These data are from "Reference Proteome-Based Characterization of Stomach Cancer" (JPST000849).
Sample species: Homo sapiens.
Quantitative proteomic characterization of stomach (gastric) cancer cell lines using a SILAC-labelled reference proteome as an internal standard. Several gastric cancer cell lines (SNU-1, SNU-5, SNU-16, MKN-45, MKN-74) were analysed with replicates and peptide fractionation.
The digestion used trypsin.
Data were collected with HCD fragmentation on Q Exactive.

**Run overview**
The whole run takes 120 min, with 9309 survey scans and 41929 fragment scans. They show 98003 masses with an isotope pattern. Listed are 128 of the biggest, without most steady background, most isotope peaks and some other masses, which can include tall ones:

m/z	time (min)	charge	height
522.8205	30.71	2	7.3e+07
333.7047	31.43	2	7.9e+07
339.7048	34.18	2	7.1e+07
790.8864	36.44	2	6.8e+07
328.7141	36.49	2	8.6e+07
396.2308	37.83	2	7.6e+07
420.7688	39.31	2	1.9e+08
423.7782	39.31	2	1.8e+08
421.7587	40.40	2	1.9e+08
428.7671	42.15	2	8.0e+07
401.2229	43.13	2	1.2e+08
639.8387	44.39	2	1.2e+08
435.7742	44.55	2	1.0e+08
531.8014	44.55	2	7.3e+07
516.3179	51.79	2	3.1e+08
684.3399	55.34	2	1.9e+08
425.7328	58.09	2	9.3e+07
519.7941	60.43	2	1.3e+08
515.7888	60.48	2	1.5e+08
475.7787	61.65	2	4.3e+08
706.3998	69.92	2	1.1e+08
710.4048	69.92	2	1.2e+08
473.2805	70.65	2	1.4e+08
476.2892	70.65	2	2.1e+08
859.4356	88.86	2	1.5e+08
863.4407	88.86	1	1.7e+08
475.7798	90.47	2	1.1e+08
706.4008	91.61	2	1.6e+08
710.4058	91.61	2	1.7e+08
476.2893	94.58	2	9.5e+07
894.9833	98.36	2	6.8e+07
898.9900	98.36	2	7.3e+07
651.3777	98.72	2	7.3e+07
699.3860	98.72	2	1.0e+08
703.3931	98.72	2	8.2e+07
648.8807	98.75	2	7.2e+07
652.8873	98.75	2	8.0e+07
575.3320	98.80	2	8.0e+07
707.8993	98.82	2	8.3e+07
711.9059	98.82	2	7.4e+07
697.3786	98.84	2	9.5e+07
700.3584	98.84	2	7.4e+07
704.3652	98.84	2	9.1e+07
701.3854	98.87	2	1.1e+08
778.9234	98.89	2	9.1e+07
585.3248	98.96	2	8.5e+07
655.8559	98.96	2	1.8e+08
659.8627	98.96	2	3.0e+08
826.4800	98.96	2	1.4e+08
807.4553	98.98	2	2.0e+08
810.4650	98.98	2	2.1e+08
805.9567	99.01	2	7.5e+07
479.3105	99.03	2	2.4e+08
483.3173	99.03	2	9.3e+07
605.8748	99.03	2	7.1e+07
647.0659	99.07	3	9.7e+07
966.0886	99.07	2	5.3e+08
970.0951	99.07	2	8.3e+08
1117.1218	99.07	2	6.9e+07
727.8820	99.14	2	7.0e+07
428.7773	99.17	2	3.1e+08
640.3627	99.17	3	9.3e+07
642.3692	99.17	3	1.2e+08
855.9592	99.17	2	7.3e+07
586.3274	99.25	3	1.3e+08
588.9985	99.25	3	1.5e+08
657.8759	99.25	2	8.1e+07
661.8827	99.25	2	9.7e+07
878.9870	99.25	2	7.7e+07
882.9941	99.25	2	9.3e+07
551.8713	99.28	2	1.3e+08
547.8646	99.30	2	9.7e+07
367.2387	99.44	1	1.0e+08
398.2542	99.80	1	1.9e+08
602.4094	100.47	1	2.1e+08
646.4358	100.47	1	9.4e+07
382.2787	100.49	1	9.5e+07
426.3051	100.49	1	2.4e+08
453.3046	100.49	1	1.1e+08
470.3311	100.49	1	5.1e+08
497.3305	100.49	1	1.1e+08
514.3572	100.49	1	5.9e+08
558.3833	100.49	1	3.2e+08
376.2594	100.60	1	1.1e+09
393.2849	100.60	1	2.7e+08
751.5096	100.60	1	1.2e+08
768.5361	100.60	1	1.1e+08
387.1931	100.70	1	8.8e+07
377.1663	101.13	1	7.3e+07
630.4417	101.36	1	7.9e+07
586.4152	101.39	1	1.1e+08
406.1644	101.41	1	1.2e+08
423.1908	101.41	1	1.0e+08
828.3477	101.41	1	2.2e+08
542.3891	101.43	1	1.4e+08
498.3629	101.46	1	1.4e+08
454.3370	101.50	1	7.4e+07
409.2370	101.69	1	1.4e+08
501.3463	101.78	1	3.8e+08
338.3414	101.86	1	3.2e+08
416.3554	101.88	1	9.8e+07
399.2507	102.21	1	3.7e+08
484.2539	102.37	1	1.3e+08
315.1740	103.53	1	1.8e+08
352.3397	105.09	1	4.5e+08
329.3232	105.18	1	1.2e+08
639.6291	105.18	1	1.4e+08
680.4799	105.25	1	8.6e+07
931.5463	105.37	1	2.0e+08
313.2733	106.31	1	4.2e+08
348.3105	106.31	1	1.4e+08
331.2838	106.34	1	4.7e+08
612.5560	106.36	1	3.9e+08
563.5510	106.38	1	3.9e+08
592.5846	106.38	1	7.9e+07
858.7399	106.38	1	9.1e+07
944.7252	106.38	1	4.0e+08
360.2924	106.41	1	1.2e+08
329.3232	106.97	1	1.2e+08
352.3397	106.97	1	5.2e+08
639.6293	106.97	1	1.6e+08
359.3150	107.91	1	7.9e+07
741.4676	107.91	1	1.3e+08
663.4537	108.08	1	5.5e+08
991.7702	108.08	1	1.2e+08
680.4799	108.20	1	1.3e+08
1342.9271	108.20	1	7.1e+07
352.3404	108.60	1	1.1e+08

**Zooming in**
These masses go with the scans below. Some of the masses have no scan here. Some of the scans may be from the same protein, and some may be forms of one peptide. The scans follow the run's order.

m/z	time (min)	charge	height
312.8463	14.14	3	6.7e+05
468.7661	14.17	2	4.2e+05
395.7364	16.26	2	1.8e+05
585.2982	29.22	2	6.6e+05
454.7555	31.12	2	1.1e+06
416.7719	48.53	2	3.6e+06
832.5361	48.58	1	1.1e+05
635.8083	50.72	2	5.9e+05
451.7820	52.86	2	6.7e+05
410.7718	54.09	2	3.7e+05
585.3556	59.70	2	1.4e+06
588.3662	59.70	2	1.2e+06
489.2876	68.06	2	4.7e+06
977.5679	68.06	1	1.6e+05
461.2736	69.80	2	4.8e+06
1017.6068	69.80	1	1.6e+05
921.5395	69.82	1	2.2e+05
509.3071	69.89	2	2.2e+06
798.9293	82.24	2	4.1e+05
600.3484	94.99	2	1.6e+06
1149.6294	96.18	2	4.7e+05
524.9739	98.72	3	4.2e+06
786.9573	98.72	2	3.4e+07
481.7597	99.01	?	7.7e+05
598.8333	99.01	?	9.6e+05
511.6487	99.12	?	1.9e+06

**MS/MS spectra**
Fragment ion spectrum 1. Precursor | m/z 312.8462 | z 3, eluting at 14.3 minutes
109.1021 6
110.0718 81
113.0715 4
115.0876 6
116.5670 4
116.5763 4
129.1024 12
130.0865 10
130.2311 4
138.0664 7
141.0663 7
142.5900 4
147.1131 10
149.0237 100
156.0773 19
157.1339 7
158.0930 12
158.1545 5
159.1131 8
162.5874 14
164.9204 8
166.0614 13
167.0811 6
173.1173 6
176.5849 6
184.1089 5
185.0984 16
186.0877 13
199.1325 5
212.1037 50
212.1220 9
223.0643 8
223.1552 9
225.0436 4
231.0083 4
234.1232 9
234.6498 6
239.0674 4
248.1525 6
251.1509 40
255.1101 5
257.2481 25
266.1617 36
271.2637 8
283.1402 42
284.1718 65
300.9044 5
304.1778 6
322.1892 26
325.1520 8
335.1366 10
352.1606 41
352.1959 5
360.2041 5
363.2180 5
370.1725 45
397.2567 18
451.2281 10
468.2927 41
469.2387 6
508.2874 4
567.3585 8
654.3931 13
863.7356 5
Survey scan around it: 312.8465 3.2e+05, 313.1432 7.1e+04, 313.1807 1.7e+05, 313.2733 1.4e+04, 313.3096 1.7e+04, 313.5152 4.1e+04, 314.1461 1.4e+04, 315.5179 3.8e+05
Fragment annotation: y1 147.1131, y2 284.1718, y2^2+ 142.5900, y3 397.2567, y3^2+ 199.1325, y4 468.2927, y4^2+ 234.6498, y5 567.3585, y6 654.3931, y7^2+ 363.2180, b2 212.1037, b3 283.1402, b4 370.1725, b5 469.2387, y1-H2O 129.1024, y1-NH3 130.0865, y2-H2O 266.1617, b4-H2O 352.1606, b5-H2O 451.2281, a2 184.1089, int NA-CO 158.0930, int NA 186.0877, int LH-CO 223.1552, int LH 251.1509, int ALH 322.1892, immonium H 110.0718
Proposed peptides:
#1 PNASVALHK - 0.99
From: 26S proteasome regulatory subunit 6B (PSMC4, P43686)

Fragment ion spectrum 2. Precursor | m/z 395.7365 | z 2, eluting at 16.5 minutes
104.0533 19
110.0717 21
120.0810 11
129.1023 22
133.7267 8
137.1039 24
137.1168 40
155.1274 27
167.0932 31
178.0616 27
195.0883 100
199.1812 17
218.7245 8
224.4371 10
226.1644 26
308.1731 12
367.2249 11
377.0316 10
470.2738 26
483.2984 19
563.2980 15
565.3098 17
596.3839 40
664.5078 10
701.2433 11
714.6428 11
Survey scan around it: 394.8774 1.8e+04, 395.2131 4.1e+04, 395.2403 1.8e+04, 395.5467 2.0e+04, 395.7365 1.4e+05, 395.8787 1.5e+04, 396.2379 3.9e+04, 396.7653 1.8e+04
Fragment annotation: y1 155.1274, y2 226.1644, y5 483.2984, y6 596.3839, y7^2+ 367.2249, b2 195.0883, b3 308.1731, b6 565.3098, y1-H2O 137.1168, a2 167.0932, immonium H 110.0717
Proposed peptides:
#1 GHLSGLAK(+8) - 0.99
From: Plectin (PLEC, Q15149)

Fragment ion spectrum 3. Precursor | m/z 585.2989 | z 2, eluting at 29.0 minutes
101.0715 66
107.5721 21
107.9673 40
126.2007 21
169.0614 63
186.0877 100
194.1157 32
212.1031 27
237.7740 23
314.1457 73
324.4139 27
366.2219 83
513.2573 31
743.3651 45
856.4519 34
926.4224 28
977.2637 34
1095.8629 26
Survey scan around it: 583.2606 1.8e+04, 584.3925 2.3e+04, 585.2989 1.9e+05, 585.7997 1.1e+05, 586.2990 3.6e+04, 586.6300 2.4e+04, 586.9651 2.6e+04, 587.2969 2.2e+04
Fragment annotation: y3 366.2219, y4 513.2573, y6 743.3651, y7 856.4519, b2 186.0877, b3 314.1457, b2-NH3 169.0614, int PN 212.1031, immonium Q 101.0715
Proposed peptides:
#1 GQQLVMM(ox)PNK(+8) - 0.95
#2 GQQLVM(ox)MPNK(+8) - 0.05
From: Isoform 2 of Eukaryotic peptide chain release factor GTP-binding subunit ERF3A (GSPT1, P15170-2) (or a close relative)

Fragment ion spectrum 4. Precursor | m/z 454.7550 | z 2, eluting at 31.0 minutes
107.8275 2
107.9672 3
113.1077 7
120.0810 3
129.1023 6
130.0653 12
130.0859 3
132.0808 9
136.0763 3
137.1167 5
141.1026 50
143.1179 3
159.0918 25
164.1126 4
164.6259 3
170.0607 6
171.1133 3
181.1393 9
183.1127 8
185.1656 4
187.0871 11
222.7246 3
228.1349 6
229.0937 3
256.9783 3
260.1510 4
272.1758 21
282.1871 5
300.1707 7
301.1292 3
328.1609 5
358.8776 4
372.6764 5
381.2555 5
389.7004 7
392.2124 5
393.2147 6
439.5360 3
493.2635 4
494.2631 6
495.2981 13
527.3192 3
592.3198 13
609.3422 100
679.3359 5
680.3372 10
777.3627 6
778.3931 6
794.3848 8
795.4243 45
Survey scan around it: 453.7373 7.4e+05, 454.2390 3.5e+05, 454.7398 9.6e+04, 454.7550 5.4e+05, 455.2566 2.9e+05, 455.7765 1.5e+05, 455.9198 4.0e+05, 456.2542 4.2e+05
Fragment annotation: y1 181.1393, y2 282.1871, y3 381.2555, y4 495.2981, y5 609.3422, y6 795.4243, b2 300.1707, y1-NH3 164.1126, y5-NH3 592.3198, y6-NH3 778.3931, y6-NH3^2+ 389.7004, a2 272.1758, int NN 229.0937, int WN 301.1292, int NNV 328.1609, immonium W 159.0918
Proposed peptides:
#1 IWNNVTR(+6) - 0.99
From: Valine--tRNA ligase (VARS1, P26640)

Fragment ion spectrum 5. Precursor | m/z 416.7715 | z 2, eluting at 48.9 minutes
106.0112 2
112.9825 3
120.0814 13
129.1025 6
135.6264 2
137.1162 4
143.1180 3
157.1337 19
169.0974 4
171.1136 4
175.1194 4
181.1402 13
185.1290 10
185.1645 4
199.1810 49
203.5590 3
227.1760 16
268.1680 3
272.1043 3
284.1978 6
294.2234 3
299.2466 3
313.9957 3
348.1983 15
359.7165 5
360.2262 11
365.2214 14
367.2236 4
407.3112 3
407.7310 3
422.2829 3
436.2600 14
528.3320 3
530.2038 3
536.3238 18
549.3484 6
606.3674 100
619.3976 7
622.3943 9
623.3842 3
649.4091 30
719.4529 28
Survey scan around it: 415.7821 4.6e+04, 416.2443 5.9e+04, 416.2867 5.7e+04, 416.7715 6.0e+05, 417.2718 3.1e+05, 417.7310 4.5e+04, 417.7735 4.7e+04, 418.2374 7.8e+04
Fragment annotation: y1 181.1402, y2 268.1680, y3 365.2214, y4 436.2600, y5 549.3484, y6 606.3674, y7 719.4529, y7^2+ 360.2262, b2 227.1760, b3 284.1978, y3-NH3 348.1983, a2 199.1810, int LG-CO 143.1180, int LA-CO 157.1337, int AP 169.0974, int LG 171.1136, int LA 185.1290
Proposed peptides:
#1 ILGLAPSR(+6) - 0.99
From: Calcium load-activated calcium channel (TMCO1, Q9UM00)

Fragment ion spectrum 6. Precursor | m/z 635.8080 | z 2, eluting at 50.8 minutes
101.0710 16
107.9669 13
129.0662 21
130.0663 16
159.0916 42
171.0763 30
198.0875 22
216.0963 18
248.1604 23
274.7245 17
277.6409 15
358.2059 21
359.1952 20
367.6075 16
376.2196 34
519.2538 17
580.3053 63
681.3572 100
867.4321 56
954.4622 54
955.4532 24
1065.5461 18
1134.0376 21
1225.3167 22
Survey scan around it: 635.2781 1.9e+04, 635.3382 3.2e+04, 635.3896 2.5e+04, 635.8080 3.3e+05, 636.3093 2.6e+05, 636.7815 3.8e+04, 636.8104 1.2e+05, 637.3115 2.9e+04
Fragment annotation: y2 248.1604, y3 376.2196, y5 580.3053, y6 681.3572, y7 867.4321, y8 954.4622, b2 129.0662, b3 216.0963, y3-H2O 358.2059, y3-NH3 359.1952, y9-H2O^2+ 519.2538, b3-H2O 198.0875, a2 101.0710, immonium W 159.0916
Proposed peptides:
#1 AGSTSWTGFQTK - 0.99
From: RNA-binding protein 28 (RBM28, Q9NW13)

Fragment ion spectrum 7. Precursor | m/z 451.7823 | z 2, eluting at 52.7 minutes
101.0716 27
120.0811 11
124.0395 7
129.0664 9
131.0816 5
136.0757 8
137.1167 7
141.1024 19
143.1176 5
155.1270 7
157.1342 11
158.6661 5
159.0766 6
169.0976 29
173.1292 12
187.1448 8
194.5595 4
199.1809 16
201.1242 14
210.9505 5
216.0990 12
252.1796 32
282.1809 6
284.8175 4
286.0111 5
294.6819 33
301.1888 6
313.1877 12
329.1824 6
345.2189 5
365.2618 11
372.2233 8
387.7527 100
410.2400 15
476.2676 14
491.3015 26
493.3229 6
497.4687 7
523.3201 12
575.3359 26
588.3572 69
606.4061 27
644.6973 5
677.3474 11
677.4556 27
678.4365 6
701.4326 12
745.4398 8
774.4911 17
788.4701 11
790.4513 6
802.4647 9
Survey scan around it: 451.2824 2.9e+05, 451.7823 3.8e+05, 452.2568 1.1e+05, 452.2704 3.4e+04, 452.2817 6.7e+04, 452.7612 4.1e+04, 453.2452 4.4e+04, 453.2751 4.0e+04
Fragment annotation: y1 155.1270, y2 252.1796, y3 365.2618, y4 493.3229, y5 606.4061, y7 774.4911, y7^2+ 387.7527, b2 129.0664, b5 410.2400, y1-H2O 137.1167, a2 101.0716, int PAL 282.1809, int ALQ 313.1877, int PALQL 523.3201
Proposed peptides:
#1 GAPALQLPK(+8) - 0.99
From: Forkhead box protein K1 (FOXK1, P85037)

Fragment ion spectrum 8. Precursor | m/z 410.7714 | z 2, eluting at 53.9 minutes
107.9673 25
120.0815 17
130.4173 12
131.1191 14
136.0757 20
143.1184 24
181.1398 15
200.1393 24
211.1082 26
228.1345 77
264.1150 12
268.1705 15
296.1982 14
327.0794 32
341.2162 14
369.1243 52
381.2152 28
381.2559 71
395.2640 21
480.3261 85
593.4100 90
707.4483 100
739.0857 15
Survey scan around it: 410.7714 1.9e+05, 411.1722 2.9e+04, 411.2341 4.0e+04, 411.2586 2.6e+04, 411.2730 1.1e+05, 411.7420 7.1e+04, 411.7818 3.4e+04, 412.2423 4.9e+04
Fragment annotation: y1 181.1398, y2 268.1705, y3 381.2559, y4 480.3261, y5 593.4100, y6 707.4483, b2 228.1345, b3 341.2162, b2-NH3 211.1082, a2 200.1393
Proposed peptides:
#1 INLVLSR(+6) - 0.99
From: Dihydrofolate reductase (DHFR, P00374) (or a close relative)

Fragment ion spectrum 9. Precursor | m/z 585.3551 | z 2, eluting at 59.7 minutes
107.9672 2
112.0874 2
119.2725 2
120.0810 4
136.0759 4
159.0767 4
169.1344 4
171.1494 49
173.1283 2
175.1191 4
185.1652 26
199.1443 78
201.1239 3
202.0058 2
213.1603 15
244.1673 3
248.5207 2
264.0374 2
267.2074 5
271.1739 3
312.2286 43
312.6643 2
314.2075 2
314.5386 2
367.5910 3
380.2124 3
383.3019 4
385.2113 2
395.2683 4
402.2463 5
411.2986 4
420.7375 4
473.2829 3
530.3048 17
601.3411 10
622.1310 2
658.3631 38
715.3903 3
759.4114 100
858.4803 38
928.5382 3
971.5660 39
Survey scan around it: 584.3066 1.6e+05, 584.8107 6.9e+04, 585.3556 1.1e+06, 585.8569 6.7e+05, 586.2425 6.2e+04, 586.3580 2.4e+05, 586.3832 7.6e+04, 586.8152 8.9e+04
Fragment annotation: y1 175.1191, y4 402.2463, y5 473.2829, y6 530.3048, y7 601.3411, y8 658.3631, y9 759.4114, y9^2+ 380.2124, y10 858.4803, y11 971.5660, b2 199.1443, b3 312.2286, b4 411.2986, y10-H2O^2+ 420.7375, a2 171.1494, a4 383.3019, int TG 159.0767, int VT-CO 173.1283, int VL-CO 185.1652, int VT 201.1239, int VL 213.1603, int LVT 314.2075, immonium R-NH3 112.0874
Proposed peptides:
#1 VVLVTGAGAGLGR - 0.99
From: Peroxisomal multifunctional enzyme type 2 (HSD17B4, P51659)

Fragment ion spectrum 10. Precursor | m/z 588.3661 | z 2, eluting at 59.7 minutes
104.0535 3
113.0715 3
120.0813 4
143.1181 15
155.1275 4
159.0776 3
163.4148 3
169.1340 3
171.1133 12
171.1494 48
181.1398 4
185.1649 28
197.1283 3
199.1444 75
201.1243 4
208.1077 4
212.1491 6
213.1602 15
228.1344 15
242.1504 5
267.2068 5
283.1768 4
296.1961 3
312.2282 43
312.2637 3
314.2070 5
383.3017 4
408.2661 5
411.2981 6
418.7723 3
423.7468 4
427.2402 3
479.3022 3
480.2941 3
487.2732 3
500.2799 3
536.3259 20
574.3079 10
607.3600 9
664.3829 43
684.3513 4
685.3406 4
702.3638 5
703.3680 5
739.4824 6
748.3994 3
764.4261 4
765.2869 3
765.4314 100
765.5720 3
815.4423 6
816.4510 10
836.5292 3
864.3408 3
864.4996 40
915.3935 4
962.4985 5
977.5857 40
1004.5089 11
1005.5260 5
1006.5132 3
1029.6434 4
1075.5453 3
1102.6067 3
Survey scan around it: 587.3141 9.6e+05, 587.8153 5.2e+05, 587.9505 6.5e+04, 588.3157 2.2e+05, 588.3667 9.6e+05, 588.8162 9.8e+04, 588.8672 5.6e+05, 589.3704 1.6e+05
Against scan 9, this peptide measures about 6.02 Da heavier. Recurring here: that scan's b2, b3 and b4. Moved by the same mass: scan 9's y1 to 181.1398, y4 to 408.2661, y5 to 479.3022, y6 to 536.3259, y7 to 607.3600.
Fragment annotation: y1 181.1398, y4 408.2661, y5 479.3022, y6 536.3259, y7 607.3600, y8 664.3829, y9 765.4314, y10 864.4996, y11 977.5857, b2 199.1444, b3 312.2282, b4 411.2981, y9-NH3 748.3994, y10-H2O^2+ 423.7468, y11-H2O^2+ 480.2941, a2 171.1494, a4 383.3017, int GL-CO 143.1181, int TG 159.0776, int GL 171.1133, int VL-CO 185.1649, int VT 201.1243, int VL 213.1602, int GLG 228.1344, int AGL 242.1504, int LVT-H2O 296.1961, int LVT 314.2070
Proposed peptides:
#1 VVLVTGAGAGLGR(+6) - 0.99
From: Peroxisomal multifunctional enzyme type 2 (HSD17B4, P51659)

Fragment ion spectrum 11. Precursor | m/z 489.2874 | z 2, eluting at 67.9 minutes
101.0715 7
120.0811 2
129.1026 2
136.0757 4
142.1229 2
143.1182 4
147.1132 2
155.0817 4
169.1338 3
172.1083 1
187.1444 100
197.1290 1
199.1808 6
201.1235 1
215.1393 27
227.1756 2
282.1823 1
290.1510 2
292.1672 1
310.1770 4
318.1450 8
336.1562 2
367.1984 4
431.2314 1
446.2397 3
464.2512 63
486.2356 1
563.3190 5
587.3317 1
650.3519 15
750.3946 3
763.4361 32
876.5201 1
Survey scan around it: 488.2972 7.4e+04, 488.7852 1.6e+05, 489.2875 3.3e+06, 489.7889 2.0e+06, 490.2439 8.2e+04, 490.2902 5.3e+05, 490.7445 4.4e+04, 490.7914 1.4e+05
Fragment annotation: y1 147.1132, y2 310.1770, y3 367.1984, y4 464.2512, y5 563.3190, y6 650.3519, y7 763.4361, y8 876.5201, b2 215.1393, y1-H2O 129.1026, y2-H2O 292.1672, y4-H2O 446.2397, b2-H2O 197.1290, a2 187.1444, int PG 155.0817, int LL-CO 199.1808, int LS 201.1235, int LL 227.1756, int PGY 318.1450, immonium Y 136.0757
Proposed peptides:
#1 TLLSVPGYK - 0.99
From: Valine--tRNA ligase (VARS1, P26640)

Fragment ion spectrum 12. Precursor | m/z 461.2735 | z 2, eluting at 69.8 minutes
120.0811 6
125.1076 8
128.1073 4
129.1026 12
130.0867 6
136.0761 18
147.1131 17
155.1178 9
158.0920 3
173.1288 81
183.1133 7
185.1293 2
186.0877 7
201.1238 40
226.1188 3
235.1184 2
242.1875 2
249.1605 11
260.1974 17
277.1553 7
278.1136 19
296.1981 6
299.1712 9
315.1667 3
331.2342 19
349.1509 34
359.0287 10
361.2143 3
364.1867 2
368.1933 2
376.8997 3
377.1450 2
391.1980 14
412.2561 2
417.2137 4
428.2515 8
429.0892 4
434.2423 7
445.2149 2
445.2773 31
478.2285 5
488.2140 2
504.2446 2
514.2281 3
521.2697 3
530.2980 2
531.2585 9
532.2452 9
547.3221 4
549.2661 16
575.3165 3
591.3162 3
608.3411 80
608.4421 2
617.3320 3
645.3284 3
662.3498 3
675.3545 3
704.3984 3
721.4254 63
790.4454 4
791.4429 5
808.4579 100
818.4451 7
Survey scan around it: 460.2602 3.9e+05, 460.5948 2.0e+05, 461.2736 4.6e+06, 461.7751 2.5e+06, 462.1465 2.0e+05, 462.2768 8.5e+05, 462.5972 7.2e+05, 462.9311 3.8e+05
Fragment annotation: y1 147.1131, y2 260.1974, y3 331.2342, y4 445.2773, y5 608.3411, y6 721.4254, y6^2+ 361.2143, y7 808.4579, b2 201.1238, b5 591.3162, b6 662.3498, y1-H2O 129.1026, y1-NH3 130.0867, y2-H2O 242.1875, y4-NH3 428.2515, y6-NH3 704.3984, y7-H2O 790.4454, b2-H2O 183.1133, b3-H2O 296.1981, b6-NH3 645.3284, a2 173.1288, int NA-CO 158.0920, int AL 185.1293, int NA 186.0877, int IY-CO 249.1605, int IY 277.1553, int YN 278.1136, int NAL 299.1712, int YNA 349.1509, int SIY 364.1867, int IYN 391.1980, int SIYN 478.2285, immonium Y 136.0761
Proposed peptides:
#1 LSIYNALK - 0.99
From: Plectin (PLEC, Q15149)

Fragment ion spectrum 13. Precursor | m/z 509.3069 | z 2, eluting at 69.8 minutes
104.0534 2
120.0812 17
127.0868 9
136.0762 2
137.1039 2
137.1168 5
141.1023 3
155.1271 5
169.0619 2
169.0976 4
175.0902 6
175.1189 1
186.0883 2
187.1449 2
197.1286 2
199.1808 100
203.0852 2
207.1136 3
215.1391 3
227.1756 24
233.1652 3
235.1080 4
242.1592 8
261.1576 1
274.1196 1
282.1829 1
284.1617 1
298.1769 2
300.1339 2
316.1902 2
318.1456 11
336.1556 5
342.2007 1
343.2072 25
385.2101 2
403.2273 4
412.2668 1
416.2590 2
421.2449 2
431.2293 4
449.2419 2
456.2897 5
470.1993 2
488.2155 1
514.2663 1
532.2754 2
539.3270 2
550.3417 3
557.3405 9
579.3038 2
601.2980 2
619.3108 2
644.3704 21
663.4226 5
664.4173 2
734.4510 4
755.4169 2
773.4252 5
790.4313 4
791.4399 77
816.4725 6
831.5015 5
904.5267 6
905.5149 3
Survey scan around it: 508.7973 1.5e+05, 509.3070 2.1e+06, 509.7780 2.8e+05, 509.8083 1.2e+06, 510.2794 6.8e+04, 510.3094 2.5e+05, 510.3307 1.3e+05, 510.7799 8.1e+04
Fragment annotation: y1 155.1271, y2 242.1592, y3 343.2072, y4 456.2897, y5 557.3405, y6 644.3704, y7 791.4399, y8 904.5267, b2 227.1756, y1-H2O 137.1168, y5-H2O 539.3270, y7-H2O 773.4252, a2 199.1808, int TI-CO 187.1449, int TI-H2O 197.1286, int FS-CO 207.1136, int TI 215.1391, int IF-CO 233.1652, int FS 235.1080, int IF 261.1576, int FST-H2O 318.1456, int FST 336.1556, int IFST 449.2419, immonium F 120.0812
Proposed peptides:
#1 LIFSTITSK(+8) - 0.99
From: 26S proteasome regulatory subunit 6B (PSMC4, P43686)

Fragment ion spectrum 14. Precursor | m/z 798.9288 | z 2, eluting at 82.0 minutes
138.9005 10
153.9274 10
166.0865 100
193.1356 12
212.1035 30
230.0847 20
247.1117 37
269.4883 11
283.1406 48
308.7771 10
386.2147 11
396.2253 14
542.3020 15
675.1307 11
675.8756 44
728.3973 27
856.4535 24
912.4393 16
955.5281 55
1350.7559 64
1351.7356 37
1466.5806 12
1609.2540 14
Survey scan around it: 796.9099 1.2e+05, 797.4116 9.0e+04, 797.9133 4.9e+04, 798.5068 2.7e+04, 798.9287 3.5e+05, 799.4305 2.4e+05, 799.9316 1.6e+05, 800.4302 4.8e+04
Fragment annotation: y4 386.2147, y6 542.3020, y8 728.3973, y9 856.4535, y10 955.5281, y14 1350.7559, y14^2+ 675.8756, b2 247.1117, int PN 212.1035, int PNA 283.1406, int PNAI 396.2253
Proposed peptides:
#1 VM(ox)PNAIVQSVGVSSGK(+8) - 0.90
From: Apoptosis-inducing factor 1, mitochondrial (AIFM1, O95831)

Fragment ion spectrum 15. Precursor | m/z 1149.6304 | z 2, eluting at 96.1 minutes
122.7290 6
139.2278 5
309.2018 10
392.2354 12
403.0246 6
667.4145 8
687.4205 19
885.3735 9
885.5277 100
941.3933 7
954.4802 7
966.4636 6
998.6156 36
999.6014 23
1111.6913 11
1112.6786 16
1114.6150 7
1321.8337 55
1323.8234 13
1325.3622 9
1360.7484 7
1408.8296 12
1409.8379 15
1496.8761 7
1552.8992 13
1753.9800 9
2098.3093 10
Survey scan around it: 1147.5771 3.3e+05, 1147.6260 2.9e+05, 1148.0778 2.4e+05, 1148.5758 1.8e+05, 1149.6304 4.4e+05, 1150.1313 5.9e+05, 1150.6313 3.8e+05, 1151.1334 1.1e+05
Fragment annotation: y4 392.2354, y7 687.4205, y9 885.5277, y10 998.6156, y11 1111.6913, y13 1321.8337, y16 1552.8992, y19 1753.9800
Proposed peptides:
#1 ASLDSAGGSGSSPILLPTPVVGGPR(+6) - 0.90
From: Rhotekin (RTKN, Q9BST9)

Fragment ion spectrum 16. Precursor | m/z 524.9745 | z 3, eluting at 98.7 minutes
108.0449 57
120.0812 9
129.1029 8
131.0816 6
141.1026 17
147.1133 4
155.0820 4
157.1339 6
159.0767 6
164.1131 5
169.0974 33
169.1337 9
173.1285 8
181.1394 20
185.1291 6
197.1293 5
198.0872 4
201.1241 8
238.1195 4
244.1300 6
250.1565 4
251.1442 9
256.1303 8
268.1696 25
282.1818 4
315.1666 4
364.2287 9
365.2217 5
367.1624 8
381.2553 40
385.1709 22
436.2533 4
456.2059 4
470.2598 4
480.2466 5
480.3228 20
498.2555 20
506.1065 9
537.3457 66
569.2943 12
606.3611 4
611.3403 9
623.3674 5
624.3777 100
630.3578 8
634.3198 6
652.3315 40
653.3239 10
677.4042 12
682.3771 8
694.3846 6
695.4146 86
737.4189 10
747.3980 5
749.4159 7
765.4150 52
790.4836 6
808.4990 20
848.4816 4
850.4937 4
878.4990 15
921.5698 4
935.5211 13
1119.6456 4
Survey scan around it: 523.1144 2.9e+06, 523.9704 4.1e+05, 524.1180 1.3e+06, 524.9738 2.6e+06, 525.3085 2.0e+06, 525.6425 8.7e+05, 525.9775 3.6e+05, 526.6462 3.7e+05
Fragment annotation: y1 181.1394, y3 381.2553, y4 480.3228, y5 537.3457, y6 624.3777, y7 695.4146, y8 808.4990, b2 169.0974, b4 365.2217, b5 436.2533, b7 652.3315, b8 765.4150, b9 878.4990, y1-NH3 164.1131, y2-NH3 251.1442, y3-NH3 364.2287, y6-H2O 606.3611, y7-H2O 677.4042, y8-H2O 790.4836, y11-H2O 1119.6456, b3-H2O 250.1565, b7-H2O 634.3198, b8-H2O 747.3980, a2 141.1026, a8 737.4189, int AS-CO 131.0816, int LA-CO 157.1339, int AS 159.0767, int PV-CO 169.1337, int LS-CO 173.1285, int LA 185.1291, int PV 197.1293, int LS 201.1241, int PAS-H2O 238.1195, int SGV 244.1300, int PAS 256.1303, int ASGV 315.1666, int PASE 385.1709, int PASEL 498.2555, int PASELL 611.3403
Proposed peptides:
#1 APVPASELLASGVLSR(+6) - 0.99
From: Plectin (PLEC, Q15149)

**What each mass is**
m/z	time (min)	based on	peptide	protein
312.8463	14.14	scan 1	PNASVALHK	PSMC4
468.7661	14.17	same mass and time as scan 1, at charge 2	PNASVALHK	PSMC4
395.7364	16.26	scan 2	GHLSGLAK(+8)	PLEC
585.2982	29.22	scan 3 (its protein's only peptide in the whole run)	GQQLVMM(ox)PNK(+8) (site uncertain)	GSPT1 (or a close relative) (rests on one peptide)
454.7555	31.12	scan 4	IWNNVTR(+6)	VARS1
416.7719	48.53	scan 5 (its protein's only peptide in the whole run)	ILGLAPSR(+6)	TMCO1 (rests on one peptide)
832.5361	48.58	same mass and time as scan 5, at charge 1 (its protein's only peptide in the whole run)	ILGLAPSR(+6)	TMCO1 (rests on one peptide)
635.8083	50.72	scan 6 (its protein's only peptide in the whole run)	AGSTSWTGFQTK	RBM28 (rests on one peptide)
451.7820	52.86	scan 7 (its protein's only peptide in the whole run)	GAPALQLPK(+8)	FOXK1 (rests on one peptide)
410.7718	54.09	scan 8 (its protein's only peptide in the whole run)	INLVLSR(+6)	DHFR (or a close relative) (rests on one peptide)
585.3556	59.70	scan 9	VVLVTGAGAGLGR	HSD17B4
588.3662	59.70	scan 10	VVLVTGAGAGLGR(+6)	HSD17B4
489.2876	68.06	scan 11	TLLSVPGYK	VARS1
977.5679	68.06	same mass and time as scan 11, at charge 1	TLLSVPGYK	VARS1
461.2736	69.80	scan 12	LSIYNALK	PLEC
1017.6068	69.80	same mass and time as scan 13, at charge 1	LIFSTITSK(+8)	PSMC4
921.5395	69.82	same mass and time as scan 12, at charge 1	LSIYNALK	PLEC
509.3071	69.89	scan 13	LIFSTITSK(+8)	PSMC4
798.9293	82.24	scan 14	VM(ox)PNAIVQSVGVSSGK(+8)	AIFM1
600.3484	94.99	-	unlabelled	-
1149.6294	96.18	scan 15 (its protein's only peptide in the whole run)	ASLDSAGGSGSSPILLPTPVVGGPR(+6)	RTKN (rests on one peptide)
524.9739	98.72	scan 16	APVPASELLASGVLSR(+6)	PLEC
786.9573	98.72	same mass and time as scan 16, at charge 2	APVPASELLASGVLSR(+6)	PLEC
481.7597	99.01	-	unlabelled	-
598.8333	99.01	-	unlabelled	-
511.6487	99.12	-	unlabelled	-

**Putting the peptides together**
- Scans 1 and 13: 2 peptides of 26S proteasome regulatory subunit 6B (PSMC4, P43686). These scans cover residues 126-134 and 343-351 of its 418 residues.
- Scans 2, 12 and 16: 3 peptides of Plectin (PLEC, Q15149). These scans cover residues 916-923, 3175-3182 and 3447-3462 of its 4684 residues.
- Scans 4 and 11: 2 peptides of Valine--tRNA ligase (VARS1, P26640). These scans cover residues 183-189 and 499-507 of its 1264 residues.